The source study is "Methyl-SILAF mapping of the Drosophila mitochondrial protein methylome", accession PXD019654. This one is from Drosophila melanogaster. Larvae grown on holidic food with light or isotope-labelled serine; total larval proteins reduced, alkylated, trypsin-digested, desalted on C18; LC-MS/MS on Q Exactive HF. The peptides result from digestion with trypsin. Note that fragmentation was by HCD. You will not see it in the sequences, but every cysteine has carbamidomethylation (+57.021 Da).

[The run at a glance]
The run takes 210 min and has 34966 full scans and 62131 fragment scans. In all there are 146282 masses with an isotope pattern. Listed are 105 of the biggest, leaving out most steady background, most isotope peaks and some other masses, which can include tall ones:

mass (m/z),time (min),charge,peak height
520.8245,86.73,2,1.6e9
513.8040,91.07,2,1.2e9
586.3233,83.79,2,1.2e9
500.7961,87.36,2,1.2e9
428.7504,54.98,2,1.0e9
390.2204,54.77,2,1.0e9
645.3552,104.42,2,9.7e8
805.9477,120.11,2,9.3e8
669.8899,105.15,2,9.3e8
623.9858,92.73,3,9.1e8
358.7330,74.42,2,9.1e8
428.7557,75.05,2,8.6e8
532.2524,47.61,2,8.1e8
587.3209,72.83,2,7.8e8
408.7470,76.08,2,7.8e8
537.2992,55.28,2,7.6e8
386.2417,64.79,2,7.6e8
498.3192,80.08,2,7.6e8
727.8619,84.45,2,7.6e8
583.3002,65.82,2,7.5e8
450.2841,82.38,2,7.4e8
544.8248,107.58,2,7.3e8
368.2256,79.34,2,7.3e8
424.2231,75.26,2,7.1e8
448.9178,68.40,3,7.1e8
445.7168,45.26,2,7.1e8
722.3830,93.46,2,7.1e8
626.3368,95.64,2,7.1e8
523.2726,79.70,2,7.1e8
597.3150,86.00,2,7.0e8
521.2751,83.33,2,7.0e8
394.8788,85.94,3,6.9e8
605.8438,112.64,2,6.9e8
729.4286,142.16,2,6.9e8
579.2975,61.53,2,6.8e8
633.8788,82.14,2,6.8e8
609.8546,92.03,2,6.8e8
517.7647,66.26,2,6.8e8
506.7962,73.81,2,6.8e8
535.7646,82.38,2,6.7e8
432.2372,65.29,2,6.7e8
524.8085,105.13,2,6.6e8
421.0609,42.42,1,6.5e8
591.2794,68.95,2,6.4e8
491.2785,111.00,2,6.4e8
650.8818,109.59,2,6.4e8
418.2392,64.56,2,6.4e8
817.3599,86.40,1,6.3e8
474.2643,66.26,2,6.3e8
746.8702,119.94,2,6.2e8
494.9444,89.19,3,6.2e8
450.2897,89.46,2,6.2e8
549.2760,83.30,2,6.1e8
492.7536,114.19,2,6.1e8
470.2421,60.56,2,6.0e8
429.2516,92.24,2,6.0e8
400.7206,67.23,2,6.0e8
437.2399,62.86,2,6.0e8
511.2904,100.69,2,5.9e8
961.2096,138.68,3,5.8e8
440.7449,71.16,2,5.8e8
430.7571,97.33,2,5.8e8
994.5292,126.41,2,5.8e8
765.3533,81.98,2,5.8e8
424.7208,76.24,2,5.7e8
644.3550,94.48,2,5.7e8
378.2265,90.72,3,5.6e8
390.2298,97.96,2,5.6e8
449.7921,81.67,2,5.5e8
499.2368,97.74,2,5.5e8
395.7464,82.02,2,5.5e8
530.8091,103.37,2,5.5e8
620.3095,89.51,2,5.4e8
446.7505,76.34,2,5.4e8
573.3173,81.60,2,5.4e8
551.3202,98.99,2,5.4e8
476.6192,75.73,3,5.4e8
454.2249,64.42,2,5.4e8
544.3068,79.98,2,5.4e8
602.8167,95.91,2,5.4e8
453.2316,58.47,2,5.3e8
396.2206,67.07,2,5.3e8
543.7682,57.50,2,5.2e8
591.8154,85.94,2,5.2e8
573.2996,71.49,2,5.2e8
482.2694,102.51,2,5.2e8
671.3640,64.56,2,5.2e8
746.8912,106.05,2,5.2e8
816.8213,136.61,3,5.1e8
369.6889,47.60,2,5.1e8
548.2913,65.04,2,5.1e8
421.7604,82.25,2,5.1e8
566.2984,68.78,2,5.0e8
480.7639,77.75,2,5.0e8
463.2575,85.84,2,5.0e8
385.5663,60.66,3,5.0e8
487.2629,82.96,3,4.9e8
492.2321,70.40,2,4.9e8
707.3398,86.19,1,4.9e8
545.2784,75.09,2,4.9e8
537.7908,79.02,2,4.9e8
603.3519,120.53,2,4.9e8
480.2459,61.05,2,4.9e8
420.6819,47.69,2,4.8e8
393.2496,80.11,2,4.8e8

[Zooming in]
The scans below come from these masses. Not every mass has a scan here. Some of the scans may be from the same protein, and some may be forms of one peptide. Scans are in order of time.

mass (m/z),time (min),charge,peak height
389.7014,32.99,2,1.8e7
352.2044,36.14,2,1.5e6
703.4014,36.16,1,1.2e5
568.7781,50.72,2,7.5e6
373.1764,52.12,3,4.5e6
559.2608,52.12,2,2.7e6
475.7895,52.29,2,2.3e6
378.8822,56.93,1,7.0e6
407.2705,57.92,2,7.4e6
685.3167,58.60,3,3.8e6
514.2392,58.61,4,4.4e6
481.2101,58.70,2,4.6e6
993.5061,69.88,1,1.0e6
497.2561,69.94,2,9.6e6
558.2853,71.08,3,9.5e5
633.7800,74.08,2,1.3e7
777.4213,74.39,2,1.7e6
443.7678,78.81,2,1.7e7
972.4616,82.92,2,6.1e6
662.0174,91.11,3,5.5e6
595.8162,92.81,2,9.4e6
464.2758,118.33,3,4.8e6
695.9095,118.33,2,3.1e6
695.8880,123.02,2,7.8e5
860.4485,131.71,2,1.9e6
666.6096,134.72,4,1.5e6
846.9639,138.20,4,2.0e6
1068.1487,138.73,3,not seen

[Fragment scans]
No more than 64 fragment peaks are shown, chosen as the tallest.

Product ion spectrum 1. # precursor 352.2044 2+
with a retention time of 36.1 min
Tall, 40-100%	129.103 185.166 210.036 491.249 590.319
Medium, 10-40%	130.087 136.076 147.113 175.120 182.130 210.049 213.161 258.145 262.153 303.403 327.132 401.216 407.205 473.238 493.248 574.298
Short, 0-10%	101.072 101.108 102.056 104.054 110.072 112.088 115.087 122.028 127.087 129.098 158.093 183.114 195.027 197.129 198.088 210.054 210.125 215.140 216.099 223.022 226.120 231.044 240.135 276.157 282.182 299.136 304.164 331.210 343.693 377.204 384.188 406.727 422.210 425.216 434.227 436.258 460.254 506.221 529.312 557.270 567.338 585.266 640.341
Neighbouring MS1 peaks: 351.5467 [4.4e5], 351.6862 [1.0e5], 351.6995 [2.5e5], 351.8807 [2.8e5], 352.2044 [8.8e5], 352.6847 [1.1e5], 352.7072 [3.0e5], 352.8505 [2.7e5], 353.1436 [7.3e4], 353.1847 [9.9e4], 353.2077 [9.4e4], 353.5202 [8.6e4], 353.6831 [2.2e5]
Fragment ions: Imm-K (101.11) | Imm-E (102.06) | y1-H2O (129.10) | y1-NH3 (130.09) | y1 (147.11) | a2 (185.17) | int GGT-H2O (198.09) | b2 (213.16) | int GGT (216.10) | y2-H2O (258.15) | y2 (276.16) | prec-NH3²⁺ (343.69) | y3 (377.20) | y4 (434.23) | y5-H2O (473.24) | y5 (491.25) | y6 (590.32)
Top hit: LVGGTEK
ID confidence: 0.99
From: EG:100G10.7 protein (Spg7, O76867)

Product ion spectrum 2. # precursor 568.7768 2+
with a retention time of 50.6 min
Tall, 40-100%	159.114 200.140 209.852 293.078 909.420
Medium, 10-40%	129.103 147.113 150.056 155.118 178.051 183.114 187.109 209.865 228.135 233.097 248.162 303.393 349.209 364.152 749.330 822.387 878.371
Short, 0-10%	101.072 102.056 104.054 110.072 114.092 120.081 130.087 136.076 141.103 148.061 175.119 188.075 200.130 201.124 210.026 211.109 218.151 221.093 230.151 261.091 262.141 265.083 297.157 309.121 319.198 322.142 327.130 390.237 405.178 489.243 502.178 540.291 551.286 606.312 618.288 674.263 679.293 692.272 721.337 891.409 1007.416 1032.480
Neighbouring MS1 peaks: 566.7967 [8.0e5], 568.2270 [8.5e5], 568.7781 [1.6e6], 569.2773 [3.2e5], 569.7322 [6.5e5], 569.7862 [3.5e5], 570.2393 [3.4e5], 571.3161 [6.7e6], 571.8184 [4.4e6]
Fragment ions: a2 (200.14) | y2-NH3 (201.12) | b2-NH3 (211.11) | y2 (218.15) | b2 (228.14) | b3-H2O (297.16) | y3 (319.20) | y4 (390.24) | y6 (606.31) | y7 (721.34) | y8 (822.39) | y9-H2O (891.41) | y9 (909.42)
Top hit: NLSTDTDATKA
ID confidence: 0.99
From: EG:100G10.7 protein (Spg7, O76867)

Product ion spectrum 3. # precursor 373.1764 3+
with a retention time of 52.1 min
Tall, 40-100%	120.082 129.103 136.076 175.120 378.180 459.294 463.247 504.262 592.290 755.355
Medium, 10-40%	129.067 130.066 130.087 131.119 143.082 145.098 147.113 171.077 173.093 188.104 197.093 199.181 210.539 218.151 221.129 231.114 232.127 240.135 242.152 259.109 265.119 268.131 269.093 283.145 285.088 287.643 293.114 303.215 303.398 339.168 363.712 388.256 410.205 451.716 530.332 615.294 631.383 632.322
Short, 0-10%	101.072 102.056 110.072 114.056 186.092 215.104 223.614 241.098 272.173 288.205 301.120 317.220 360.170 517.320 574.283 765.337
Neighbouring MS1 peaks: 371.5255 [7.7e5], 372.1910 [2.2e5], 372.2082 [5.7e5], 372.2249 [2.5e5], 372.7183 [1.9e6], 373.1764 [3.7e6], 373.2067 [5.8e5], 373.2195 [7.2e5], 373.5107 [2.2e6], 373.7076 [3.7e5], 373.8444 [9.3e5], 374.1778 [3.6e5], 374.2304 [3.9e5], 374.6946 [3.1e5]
Fragment ions: Imm-E (102.06) | Imm-F (120.08) | Imm-Y (136.08) | y1 (175.12) | a2 (188.10) | y3-NH3²⁺ (223.61) | y3²⁺ (232.13) | int YE-CO (265.12) | y4-H2O²⁺ (287.64) | int YE (293.11) | y2 (303.22) | y5²⁺ (378.18) | y6²⁺ (451.72) | y3 (463.25) | y4-H2O (574.28) | y4 (592.29) | y5 (755.36)
Top hit: NTFYECKR
ID confidence: 0.99
From: Cytochrome c oxidase assembly factor 5 (Dmel\CG13018, Q4V429)

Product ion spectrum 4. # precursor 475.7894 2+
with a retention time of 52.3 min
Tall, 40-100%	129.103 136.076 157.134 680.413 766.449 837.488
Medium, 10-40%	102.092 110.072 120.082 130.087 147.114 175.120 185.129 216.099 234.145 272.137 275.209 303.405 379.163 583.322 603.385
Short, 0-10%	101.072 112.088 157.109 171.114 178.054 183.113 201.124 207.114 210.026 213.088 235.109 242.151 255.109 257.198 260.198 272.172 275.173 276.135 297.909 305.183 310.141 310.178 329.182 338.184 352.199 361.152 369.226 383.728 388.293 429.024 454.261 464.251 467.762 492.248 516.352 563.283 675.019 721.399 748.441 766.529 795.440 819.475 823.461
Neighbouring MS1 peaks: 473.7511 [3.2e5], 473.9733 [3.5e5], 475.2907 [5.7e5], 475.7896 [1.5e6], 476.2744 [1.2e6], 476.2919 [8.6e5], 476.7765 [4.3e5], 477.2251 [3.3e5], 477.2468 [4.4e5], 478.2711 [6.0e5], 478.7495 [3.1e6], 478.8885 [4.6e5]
Fragment ions: Imm-Q (101.07) | y1-H2O (129.10) | y1-NH3 (130.09) | Imm-Y (136.08) | y1 (147.11) | a2 (157.13) | b2 (185.13) | int AY-CO (207.11) | int SQ (216.10) | int AY (235.11) | int QI (242.15) | y2-H2O (257.20) | y2 (275.21) | int SQI (329.18) | int YSQ-H2O (361.15) | int YSQ (379.16) | y6²⁺ (383.73) | y3 (388.29) | int YSQI (492.25) | y4 (516.35) | b5 (563.28) | y5 (603.39) | y6-H2O (748.44) | y6 (766.45) | y7-H2O (819.48) | y7 (837.49)
Top hit: IAYSQIKK
ID confidence: 0.99
From: EG:100G10.7 protein (Spg7, O76867)
Probable second peptide in the scan: RDPITPPR (2+, m/z 476.27): y1 (175.12) | b2 (272.14) | y2 (272.17) | y3 (369.23) | b5 (583.32) | y6 (680.41) | y7 (795.44)

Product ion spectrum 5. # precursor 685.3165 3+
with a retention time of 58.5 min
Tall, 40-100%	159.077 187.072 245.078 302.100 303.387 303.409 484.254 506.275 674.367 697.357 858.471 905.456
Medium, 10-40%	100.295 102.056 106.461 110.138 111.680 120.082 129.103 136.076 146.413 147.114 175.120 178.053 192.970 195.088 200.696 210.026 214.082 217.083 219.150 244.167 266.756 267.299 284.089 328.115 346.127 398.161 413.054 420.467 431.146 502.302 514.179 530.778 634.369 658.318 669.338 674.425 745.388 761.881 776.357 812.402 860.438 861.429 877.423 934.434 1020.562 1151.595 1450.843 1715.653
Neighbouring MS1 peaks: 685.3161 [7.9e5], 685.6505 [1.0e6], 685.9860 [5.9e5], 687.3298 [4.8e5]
Fragment ions: Imm-E (102.06) | Imm-F (120.08) | a2 (159.08) | y1 (175.12) | b2 (187.07) | b3-H2O (284.09) | b3 (302.10) | int DET-H2O (328.12) | int DET (346.13) | b4 (431.15) | y4 (506.28) | b5-H2O (514.18) | y5 (634.37) | y15²⁺ (697.36) | y16²⁺ (761.88) | y17²⁺ (812.40) | y19²⁺ (934.43) | y10 (1020.56) | y11 (1151.60)
Top hit: DADETEGGGAMGSGGKKPFSR
ID confidence: 0.99
From: EG:100G10.7 protein (Spg7, O76867)

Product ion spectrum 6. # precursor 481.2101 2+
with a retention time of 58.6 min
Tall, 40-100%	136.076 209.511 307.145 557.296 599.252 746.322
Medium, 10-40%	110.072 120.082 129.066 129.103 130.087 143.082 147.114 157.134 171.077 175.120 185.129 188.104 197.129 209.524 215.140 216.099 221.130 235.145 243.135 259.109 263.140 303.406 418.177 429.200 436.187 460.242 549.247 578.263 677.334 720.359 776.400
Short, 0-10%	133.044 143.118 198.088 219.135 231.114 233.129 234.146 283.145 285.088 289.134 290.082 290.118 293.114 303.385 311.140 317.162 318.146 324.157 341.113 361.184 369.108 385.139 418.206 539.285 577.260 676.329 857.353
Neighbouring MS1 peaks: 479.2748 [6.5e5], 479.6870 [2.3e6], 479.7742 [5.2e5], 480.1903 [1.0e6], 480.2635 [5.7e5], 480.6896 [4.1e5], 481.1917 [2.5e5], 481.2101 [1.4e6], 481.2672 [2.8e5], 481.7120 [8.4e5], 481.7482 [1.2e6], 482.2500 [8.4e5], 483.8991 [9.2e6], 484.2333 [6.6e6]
Relative to scan 3, the neutral mass is about 156.10 Da lighter. Moved by the same mass: scan 3's y2 to 147.11 (y1 here), y3 to 307.15 (y2 here), y4 to 436.19 (y3 here), y5 to 599.25 (y4 here).
Fragment ions: Imm-F (120.08) | y1-H2O (129.10) | y1-NH3 (130.09) | Imm-C(cam) (133.04) | Imm-Y (136.08) | y1 (147.11) | a2 (188.10) | b2-H2O (198.09) | b2 (216.10) | y2-H2O (289.13) | y2-NH3 (290.12) | y2 (307.15) | y3-H2O (418.18) | y3 (436.19) | y4 (599.25) | y5 (746.32)
Top hit: NTFYECK
ID confidence: 0.99
From: Cytochrome c oxidase assembly factor 5 (Dmel\CG13018, Q4V429)

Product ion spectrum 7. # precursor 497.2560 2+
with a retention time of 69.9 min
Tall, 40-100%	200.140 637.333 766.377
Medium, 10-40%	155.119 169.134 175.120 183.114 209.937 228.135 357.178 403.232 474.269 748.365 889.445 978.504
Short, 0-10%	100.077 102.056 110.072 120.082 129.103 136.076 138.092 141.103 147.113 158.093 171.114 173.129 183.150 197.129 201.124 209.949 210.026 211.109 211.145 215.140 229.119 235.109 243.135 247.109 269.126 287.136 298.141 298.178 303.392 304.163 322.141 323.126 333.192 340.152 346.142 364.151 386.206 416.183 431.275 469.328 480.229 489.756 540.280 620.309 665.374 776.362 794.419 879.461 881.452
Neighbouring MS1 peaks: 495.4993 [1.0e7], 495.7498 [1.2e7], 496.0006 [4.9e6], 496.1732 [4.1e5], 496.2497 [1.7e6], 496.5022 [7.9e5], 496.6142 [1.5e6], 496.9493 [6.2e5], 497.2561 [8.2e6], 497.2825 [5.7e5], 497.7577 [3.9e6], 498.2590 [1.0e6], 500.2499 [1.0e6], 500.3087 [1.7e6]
Fragment ions: Imm-E (102.06) | Imm-Y (136.08) | y1-NH3 (158.09) | int AV (171.11) | y1 (175.12) | a2 (200.14) | int VE-CO (201.12) | b2-NH3 (211.11) | int LE-CO (215.14) | b2 (228.14) | int VE (229.12) | int YA (235.11) | int LE (243.14) | y2-NH3 (287.14) | y2 (304.16) | b3-NH3 (340.15) | int EYA-H2O (346.14) | b3 (357.18) | int EYA (364.15) | y3-NH3 (386.21) | y3 (403.23) | y4 (474.27) | y5-NH3 (620.31) | y5 (637.33) | y6-H2O (748.37) | y6 (766.38) | y7 (879.46)
Top hit: NLEYAVER
ID confidence: 0.99
From: EG:100G10.7 protein (Spg7, O76867)

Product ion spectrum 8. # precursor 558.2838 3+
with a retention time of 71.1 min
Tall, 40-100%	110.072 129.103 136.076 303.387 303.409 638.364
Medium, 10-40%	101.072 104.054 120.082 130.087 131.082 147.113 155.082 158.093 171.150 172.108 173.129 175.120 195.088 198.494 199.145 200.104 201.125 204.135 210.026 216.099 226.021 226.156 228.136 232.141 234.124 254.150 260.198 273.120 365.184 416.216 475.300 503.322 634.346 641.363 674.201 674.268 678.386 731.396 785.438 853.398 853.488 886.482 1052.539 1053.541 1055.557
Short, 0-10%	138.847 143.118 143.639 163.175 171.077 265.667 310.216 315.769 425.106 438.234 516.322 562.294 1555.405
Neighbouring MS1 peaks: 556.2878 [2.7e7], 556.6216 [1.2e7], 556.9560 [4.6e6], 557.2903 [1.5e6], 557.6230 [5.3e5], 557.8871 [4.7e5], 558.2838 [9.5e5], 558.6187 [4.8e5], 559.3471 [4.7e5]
Fragment ions: no assignments
Top hit: unassigned

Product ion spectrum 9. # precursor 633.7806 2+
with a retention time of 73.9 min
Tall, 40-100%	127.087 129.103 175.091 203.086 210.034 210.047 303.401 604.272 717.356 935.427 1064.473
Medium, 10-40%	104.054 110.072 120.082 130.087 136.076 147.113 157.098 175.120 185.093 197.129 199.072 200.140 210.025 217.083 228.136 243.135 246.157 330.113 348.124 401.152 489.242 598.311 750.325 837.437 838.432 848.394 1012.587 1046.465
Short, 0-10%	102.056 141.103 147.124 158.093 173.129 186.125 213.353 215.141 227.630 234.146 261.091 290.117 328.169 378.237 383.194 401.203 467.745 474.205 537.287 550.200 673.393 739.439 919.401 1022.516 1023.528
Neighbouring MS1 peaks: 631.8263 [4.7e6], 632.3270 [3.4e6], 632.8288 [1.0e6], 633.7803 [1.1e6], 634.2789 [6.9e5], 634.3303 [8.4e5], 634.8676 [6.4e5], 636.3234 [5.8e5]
Fragment ions: Imm-E (102.06) | Imm-M (104.05) | y1-NH3 (158.09) | a2 (175.09) | y1 (175.12) | int ES-H2O (199.07) | b2 (203.09) | int ES (217.08) | y2 (246.16) | int ME (261.09) | int MES-H2O (330.11) | int MES (348.12) | b4-H2O (401.15) | int MIDN (474.21) | y4 (489.24) | b5 (550.20) | y5 (604.27) | y6 (717.36) | y7 (848.39) | y8 (935.43) | y9-H2O (1046.47) | y9 (1064.47)
Top hit: AMESMIDNEAR
ID confidence: 0.99
From: EG:100G10.7 protein (Spg7, O76867)

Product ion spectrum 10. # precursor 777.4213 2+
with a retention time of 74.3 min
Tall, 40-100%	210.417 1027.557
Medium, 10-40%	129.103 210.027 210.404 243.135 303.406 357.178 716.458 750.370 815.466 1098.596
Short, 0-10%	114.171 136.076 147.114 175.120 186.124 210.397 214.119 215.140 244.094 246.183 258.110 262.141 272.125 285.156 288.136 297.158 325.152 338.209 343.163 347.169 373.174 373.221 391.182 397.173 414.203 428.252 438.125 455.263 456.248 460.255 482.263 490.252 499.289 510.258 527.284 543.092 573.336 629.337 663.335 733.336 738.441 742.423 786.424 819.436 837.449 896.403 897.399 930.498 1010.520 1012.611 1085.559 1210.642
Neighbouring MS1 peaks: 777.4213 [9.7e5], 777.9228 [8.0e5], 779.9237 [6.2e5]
Fragment ions: y1 (175.12) | a2 (215.14) | b2 (243.14) | int NVA (285.16) | int ENV-H2O (325.15) | int ENV (343.16) | b3 (357.18) | y3 (373.22) | int ENVA (414.20) | a4 (428.25) | b4 (456.25) | a5 (499.29) | b5-NH3 (510.26) | b5 (527.28) | y5 (629.34) | y6 (742.42) | y8 (930.50) | y9-NH3 (1010.52) | y9 (1027.56) | y10 (1098.60)
Top hit: LENVAPSTLQQPTR
ID confidence: 0.99
From: RH04535p (Dmel\CG11655, Q9VXV4)

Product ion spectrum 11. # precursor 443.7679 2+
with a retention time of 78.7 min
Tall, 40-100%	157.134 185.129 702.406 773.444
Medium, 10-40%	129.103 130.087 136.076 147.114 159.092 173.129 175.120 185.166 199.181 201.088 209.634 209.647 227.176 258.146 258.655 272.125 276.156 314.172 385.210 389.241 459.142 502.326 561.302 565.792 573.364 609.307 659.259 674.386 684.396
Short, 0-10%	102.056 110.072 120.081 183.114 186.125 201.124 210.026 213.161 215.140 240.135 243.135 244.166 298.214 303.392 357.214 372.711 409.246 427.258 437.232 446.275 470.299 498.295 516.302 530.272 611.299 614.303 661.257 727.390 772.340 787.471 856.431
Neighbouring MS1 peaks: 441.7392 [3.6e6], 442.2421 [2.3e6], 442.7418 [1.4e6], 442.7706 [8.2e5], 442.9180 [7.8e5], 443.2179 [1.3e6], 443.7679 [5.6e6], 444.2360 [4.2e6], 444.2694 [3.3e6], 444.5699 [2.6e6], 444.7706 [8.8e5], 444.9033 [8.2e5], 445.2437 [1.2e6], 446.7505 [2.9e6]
Fragment ions: Imm-E (102.06) | y1-H2O (129.10) | y1-NH3 (130.09) | y1 (147.11) | a2 (157.13) | b2 (185.13) | int LL-CO (199.18) | int AE (201.09) | int LE-CO (215.14) | int LL (227.18) | int LE (243.14) | y2-H2O (258.15) | int AEA (272.13) | y2 (276.16) | int ALL (298.21) | b3 (314.17) | a4 (357.21) | b4 (385.21) | y3 (389.24) | int EALL (427.26) | a5 (470.30) | b5 (498.30) | y4 (502.33) | y5 (573.36) | y6-H2O (684.40) | y6 (702.41) | y7 (773.44)
Top hit: LAEALLEK
ID confidence: 0.99
From: EG:100G10.7 protein (Spg7, O76867)

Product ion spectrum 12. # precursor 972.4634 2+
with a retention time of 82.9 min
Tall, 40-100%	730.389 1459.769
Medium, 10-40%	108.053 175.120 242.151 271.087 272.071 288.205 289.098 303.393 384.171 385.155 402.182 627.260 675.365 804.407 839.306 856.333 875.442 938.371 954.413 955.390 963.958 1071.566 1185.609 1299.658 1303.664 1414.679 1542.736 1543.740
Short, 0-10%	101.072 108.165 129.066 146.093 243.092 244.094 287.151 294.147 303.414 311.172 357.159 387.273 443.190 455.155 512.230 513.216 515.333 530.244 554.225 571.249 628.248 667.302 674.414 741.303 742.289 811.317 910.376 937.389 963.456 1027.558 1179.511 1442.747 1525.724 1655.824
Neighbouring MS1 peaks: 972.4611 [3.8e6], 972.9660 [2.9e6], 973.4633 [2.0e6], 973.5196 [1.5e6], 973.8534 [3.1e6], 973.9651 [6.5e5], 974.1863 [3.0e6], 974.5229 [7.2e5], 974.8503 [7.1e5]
Fragment ions: a1 (101.07) | y1 (175.12) | int LQ (242.15) | int QD (244.09) | b2-H2O (271.09) | b2-NH3 (272.07) | y2 (288.21) | b2 (289.10) | int NVP (311.17) | b3-H2O (384.17) | b3-NH3 (385.16) | y3 (387.27) | b3 (402.18) | int DNNV (443.19) | b4-H2O (512.23) | b4-NH3 (513.22) | y4 (515.33) | b4 (530.24) | b5-H2O (627.26) | b5-NH3 (628.25) | y5 (675.37) | b6-H2O (741.30) | b6-NH3 (742.29) | y6 (804.41) | b7-NH3 (856.33) | y7 (875.44) | b8-H2O (954.41) | b8-NH3 (955.39) | prec-H2O²⁺ (963.46) | y9 (1071.57) | y10 (1185.61) | y11 (1299.66) | y12 (1414.68) | y13-NH3 (1525.72) | y13 (1542.74) | y13 isotope (1543.74) | y14 (1655.82)
Top hit: QCLQDNNVPAECQVLR
ID confidence: 0.99
From: Cytochrome c oxidase assembly factor 5 (Dmel\CG13018, Q4V429)

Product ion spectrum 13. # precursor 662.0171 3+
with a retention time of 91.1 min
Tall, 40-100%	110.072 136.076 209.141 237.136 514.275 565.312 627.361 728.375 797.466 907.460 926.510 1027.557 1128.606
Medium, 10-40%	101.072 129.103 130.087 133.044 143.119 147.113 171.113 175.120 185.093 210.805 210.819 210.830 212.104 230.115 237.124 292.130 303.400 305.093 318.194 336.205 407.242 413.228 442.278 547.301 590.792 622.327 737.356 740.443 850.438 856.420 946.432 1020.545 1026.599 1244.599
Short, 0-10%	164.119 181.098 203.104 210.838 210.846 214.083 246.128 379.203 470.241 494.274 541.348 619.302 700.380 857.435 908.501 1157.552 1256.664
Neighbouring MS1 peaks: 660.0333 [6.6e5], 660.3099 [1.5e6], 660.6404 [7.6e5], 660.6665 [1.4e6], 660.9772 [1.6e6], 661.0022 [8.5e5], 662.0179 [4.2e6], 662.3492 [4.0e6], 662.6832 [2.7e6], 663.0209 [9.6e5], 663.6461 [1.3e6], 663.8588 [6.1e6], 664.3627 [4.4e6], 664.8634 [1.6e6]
Fragment ions: Imm-Q (101.07) | Imm-H (110.07) | Imm-Y (136.08) | int VA-CO (143.12) | int VA (171.11) | y1 (175.12) | int TT-H2O (185.09) | int TT (203.10) | a2 (209.14) | int QT-H2O (212.10) | int QT (230.12) | b2 (237.14) | int YQ (292.13) | b3-H2O (318.19) | b3 (336.21) | b4 (407.24) | y3 (413.23) | b9-H2O²⁺ (470.24) | b5 (494.27) | y4 (514.28) | b6-H2O (547.30) | b6 (565.31) | y5 (627.36) | a7 (700.38) | b7 (728.38) | y6 (740.44) | y7 (797.47) | y8-H2O (908.50) | y8 (926.51) | y9 (1027.56) | y10 (1128.61) | b12 (1244.60) | y11 (1256.66)
Top hit: HVVASAYQTTEGILTTHR
ID confidence: 0.99
From: EG:100G10.7 protein (Spg7, O76867)

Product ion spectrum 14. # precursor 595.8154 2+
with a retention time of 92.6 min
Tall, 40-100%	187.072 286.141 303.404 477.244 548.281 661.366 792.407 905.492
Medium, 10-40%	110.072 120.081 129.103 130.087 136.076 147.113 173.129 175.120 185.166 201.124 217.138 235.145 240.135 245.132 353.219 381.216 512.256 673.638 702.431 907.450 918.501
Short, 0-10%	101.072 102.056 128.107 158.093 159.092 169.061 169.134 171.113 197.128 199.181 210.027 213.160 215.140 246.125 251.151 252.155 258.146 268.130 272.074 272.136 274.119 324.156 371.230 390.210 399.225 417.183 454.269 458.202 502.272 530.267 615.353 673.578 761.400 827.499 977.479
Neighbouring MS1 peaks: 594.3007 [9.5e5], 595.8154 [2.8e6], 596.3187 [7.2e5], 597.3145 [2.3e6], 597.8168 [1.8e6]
Fragment ions: a1 (102.06) | y1-NH3 (158.09) | b2-H2O (169.06) | y1 (175.12) | int VL-CO (185.17) | b2 (187.07) | int VL (213.16) | int LM-CO (217.14) | int LM (245.13) | a3 (258.15) | b3-H2O (268.13) | y2-NH3 (272.14) | b3 (286.14) | a4 (371.23) | b4-H2O (381.22) | y3 (390.21) | b4 (399.23) | y4 (477.24) | a5 (502.27) | b5-H2O (512.26) | b5 (530.27) | y5 (548.28) | y6 (661.37) | y7 (792.41) | y8 (905.49)
Top hit: EGVLMLASTNR
ID confidence: 0.99
From: EG:100G10.7 protein (Spg7, O76867)

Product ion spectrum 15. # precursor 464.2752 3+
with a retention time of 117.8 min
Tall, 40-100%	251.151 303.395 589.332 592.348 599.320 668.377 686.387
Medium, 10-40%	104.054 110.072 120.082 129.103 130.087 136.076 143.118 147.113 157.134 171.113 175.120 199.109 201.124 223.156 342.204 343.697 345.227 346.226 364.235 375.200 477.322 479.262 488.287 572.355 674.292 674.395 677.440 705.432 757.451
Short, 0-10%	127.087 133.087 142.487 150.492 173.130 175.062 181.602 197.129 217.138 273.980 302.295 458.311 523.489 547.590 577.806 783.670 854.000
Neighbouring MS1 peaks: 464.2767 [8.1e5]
Fragment ions: Imm-H (110.07) | int PT-CO (171.11) | y1 (175.12) | int PT (199.11) | a2 (223.16) | b2 (251.15) | int LID (342.20) | y6²⁺ (343.70) | b3-H2O (346.23) | b3 (364.24) | y3 (375.20) | b4 (477.32) | y4 (488.29) | y5 (589.33) | b5 (592.35) | y6-H2O (668.38) | a6 (677.44) | y6 (686.39) | b6 (705.43)
Top hit: HILIDLPTLAER
ID confidence: 0.99
From: EG:100G10.7 protein (Spg7, O76867)

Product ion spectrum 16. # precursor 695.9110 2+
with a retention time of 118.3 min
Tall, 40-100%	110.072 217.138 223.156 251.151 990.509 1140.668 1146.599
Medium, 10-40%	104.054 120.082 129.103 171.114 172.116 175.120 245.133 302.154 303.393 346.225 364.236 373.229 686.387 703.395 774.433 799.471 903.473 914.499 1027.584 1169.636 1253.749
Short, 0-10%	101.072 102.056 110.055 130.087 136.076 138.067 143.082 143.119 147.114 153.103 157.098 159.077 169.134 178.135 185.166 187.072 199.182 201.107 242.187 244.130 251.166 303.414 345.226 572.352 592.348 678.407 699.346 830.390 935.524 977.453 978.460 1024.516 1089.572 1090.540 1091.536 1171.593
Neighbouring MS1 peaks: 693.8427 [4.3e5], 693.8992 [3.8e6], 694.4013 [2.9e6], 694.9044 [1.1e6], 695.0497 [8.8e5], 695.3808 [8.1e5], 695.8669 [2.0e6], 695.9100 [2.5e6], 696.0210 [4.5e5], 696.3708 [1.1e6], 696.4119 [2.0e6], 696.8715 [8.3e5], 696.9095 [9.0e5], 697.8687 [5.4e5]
Same neutral mass as scan 15, in a different charge state. The peaks in common include scan 15's b2, b3, b5, y1 and y6.
Fragment ions: Imm-E (102.06) | Imm-H (110.07) | y1 (175.12) | a2 (223.16) | b2 (251.15) | b3-H2O (346.23) | b3 (364.24) | b5 (592.35) | y6 (686.39) | y7 (799.47) | y8 (914.50) | y9 (1027.58) | y10 (1140.67) | y11 (1253.75)
Top hit: HILIDLPTLAER
ID confidence: 0.99
From: EG:100G10.7 protein (Spg7, O76867)

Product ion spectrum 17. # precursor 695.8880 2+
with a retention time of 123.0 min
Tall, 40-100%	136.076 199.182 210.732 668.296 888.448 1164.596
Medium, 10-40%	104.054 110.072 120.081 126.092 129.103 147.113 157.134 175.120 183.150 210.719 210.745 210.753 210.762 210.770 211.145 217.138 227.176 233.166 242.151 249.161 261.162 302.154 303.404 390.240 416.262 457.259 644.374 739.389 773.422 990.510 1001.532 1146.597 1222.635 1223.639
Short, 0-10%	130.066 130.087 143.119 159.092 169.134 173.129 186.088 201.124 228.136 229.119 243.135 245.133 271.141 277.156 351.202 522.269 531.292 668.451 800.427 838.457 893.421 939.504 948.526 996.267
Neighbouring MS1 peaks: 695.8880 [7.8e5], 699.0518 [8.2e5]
Fragment ions: Imm-Y (136.08) | y1 (175.12) | a2 (199.18) | b2 (227.18) | int AIG (242.15) | b3 (390.24) | y4 (416.26) | y5 (531.29) | y6 (644.37) | y7 (773.42) | y8 (888.45) | y9 (1001.53) | y10-H2O (1146.60) | y10 (1164.60)
Top hit: IIYIDEIDAIGR
ID confidence: 0.99
From: EG:100G10.7 protein (Spg7, O76867)

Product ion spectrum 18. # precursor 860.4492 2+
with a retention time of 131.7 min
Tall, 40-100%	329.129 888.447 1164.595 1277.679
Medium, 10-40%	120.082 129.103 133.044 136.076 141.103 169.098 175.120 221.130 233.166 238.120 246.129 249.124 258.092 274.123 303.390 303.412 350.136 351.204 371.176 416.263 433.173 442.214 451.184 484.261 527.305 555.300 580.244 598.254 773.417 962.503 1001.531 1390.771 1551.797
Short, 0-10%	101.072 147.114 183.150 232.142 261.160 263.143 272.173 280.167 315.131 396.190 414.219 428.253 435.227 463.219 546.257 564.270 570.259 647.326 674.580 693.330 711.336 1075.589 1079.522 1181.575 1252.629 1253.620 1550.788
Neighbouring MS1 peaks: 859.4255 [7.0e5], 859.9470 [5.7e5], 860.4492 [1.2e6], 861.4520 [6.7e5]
Fragment ions: Imm-C(cam) (133.04) | Imm-Y (136.08) | a2 (141.10) | b2 (169.10) | y1 (175.12) | y2 (232.14) | int CI-CO (246.13) | int PC (258.09) | int CI (274.12) | b3 (329.13) | int PCI (371.18) | a4 (414.22) | y4 (416.26) | b4 (442.21) | int PCII (484.26) | a5 (527.31) | b5 (555.30) | int PCIIY (647.33) | y7 (773.42) | y8 (888.45) | y9 (1001.53) | y10 (1164.60) | y11 (1277.68) | y12 (1390.77) | y13 (1550.79) | y13 isotope (1551.80)
Top hit: APCIIYIDEIDAIGR via the M+1 peak
ID confidence: 0.99
From: EG:100G10.7 protein (Spg7, O76867)

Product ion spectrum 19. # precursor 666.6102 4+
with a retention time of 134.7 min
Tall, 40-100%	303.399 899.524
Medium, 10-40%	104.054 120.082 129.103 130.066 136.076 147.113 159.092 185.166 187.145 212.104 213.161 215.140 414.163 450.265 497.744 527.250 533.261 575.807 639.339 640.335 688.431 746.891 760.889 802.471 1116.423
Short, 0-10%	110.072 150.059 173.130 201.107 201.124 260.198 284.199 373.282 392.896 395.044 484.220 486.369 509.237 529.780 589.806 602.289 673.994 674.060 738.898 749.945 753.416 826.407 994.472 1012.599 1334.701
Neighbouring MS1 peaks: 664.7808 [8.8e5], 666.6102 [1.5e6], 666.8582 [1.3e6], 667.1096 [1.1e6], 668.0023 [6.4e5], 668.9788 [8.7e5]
Fragment ions: Imm-M (104.05) | Imm-H (110.07) | y1-H2O (129.10) | Imm-Y (136.08) | y1 (147.11) | Imm-W (159.09) | a2 (185.17) | y3²⁺ (187.15) | int PN (212.10) | b2 (213.16) | y2 (260.20) | b3 (284.20) | y3 (373.28) | int PNSD (414.16) | y8²⁺ (450.27) | y4 (486.37) | b9²⁺ (497.74) | int PNSDI (527.25) | b10²⁺ (533.26) | b11²⁺ (589.81) | b12²⁺ (639.34) | int PNSDIL (640.34) | y6 (688.43) | b14²⁺ (760.89) | y7 (802.47) | b15²⁺ (826.41) | y8 (899.52) | b9 (994.47) | b13 (1334.70)
Top hit: VIAYHESGHALVGWMLPNSDILLK
ID confidence: 0.99
From: EG:100G10.7 protein (Spg7, O76867)

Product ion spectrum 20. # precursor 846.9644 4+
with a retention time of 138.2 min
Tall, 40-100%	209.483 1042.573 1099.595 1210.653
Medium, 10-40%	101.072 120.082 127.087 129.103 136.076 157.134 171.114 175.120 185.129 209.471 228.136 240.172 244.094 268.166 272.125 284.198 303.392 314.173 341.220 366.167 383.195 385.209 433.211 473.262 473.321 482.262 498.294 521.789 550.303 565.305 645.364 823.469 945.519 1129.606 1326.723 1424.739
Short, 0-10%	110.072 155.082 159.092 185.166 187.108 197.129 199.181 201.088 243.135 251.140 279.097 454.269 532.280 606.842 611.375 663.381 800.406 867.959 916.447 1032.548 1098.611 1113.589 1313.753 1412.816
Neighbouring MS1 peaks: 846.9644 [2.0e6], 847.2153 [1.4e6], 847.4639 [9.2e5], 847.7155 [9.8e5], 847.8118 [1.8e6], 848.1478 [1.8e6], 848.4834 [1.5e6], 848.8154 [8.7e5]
Fragment ions: Imm-Q (101.07) | Imm-Y (136.08) | a2 (157.13) | y1 (175.12) | b2 (185.13) | y6³⁺ (251.14) | int IGP (268.17) | int AEA (272.13) | int LIG (284.20) | b3 (314.17) | int VQL (341.22) | b4 (385.21) | y8²⁺ (473.26) | y4 (473.32) | b5 (498.29) | y9²⁺ (521.79) | y10²⁺ (550.30) | y11²⁺ (606.84) | b6 (611.38) | y12²⁺ (663.38) | y8 (945.52) | y9 (1042.57) | b10 (1098.61) | y10 (1099.60) | b12 (1326.72)
Top hit: LAEALLEKETLDYDQVVQLIGPPPYDLGKR via the M+1 peak
ID confidence: 0.98
From: EG:100G10.7 protein (Spg7, O76867)

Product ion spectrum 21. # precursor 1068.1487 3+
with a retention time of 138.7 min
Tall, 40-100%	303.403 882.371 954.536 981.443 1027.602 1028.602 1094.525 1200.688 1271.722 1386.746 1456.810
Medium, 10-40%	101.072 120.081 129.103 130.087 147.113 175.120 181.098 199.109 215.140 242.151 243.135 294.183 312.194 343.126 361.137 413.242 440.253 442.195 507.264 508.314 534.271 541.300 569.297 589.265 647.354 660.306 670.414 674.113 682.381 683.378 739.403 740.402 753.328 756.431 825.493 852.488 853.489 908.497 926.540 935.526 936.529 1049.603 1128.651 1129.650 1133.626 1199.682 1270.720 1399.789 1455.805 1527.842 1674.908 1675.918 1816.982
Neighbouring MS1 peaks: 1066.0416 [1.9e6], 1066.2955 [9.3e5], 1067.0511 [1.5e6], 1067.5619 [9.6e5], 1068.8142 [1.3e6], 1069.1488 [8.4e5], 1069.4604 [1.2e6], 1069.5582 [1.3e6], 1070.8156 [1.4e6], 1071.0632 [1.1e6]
Fragment ions: Imm-Q (101.07) | y1-H2O (129.10) | y1-NH3 (130.09) | y1 (147.11) | y5 (507.26) | y7 (753.33) | y8 (882.37) | y9 (981.44) | y10 (1094.53)
Top hit: SGTESMGQGSSGESEQTLNQLLVEMDGMATK
ID confidence: 0.60
From: EG:100G10.7 protein (Spg7, O76867), if the peptide is right
Probable second peptide in the scan: SGDTVFAGGAAATPVALLNAMAK (2+, m/z 1067.06): b4 (361.14) | y5 (534.27) | y6 (647.35) | y10 (1027.60) | y11 (1128.65) | y12 (1199.68) | y13 (1270.72) | y16 (1455.81)

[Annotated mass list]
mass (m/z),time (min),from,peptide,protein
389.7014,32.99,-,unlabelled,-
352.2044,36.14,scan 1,LVGGTEK,Spg7
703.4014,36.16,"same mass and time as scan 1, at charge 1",LVGGTEK,Spg7
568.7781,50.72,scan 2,NLSTDTDATKA,Spg7
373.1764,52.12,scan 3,NTFYECKR,Cytochrome c oxidase assembly factor 5 (Q4V429)
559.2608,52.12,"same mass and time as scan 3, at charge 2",NTFYECKR,Cytochrome c oxidase assembly factor 5 (Q4V429)
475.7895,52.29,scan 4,IAYSQIKK,Spg7
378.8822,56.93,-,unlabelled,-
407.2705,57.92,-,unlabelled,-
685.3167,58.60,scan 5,DADETEGGGAMGSGGKKPFSR,Spg7
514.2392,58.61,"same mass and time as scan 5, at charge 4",DADETEGGGAMGSGGKKPFSR,Spg7
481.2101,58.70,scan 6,NTFYECK,Cytochrome c oxidase assembly factor 5 (Q4V429)
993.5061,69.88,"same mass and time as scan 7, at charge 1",NLEYAVER,Spg7
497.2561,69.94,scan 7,NLEYAVER,Spg7
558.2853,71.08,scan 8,unlabelled,-
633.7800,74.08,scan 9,AMESMIDNEAR,Spg7
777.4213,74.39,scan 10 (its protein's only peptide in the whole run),LENVAPSTLQQPTR,RH04535p (Q9VXV4) (rests on one peptide)
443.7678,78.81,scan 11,LAEALLEK,Spg7
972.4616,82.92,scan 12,QCLQDNNVPAECQVLR,Cytochrome c oxidase assembly factor 5 (Q4V429)
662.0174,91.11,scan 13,HVVASAYQTTEGILTTHR,Spg7
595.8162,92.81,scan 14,EGVLMLASTNR,Spg7
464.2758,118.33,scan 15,HILIDLPTLAER,Spg7
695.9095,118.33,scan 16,HILIDLPTLAER,Spg7
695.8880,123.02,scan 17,IIYIDEIDAIGR,Spg7
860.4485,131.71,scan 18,APCIIYIDEIDAIGR via the M+1 peak,Spg7
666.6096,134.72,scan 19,VIAYHESGHALVGWMLPNSDILLK,Spg7
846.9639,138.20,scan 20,LAEALLEKETLDYDQVVQLIGPPPYDLGKR via the M+1 peak,Spg7
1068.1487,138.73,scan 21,SGTESMGQGSSGESEQTLNQLLVEMDGMATK (uncertain),"Spg7, if the peptide is right"

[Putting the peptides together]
- Scans 1, 2, 4, 5, 7, 9, 11, 13, 14, 15, 16, 17, 18, 19 and 20: 14 peptides of EG:100G10.7 protein (Spg7, O76867). These scans cover residues 433-447, 481-491, 508-519, 578-592, 604-627, 691-698, 712-761, 767-796 and 809-819 of its 819 residues. Scan 21 may belong here too.
- Scans 3, 6 and 12: 3 peptides of Cytochrome c oxidase assembly factor 5 (Dmel\CG13018, Q4V429). These scans cover residues 41-64 of its 79 residues.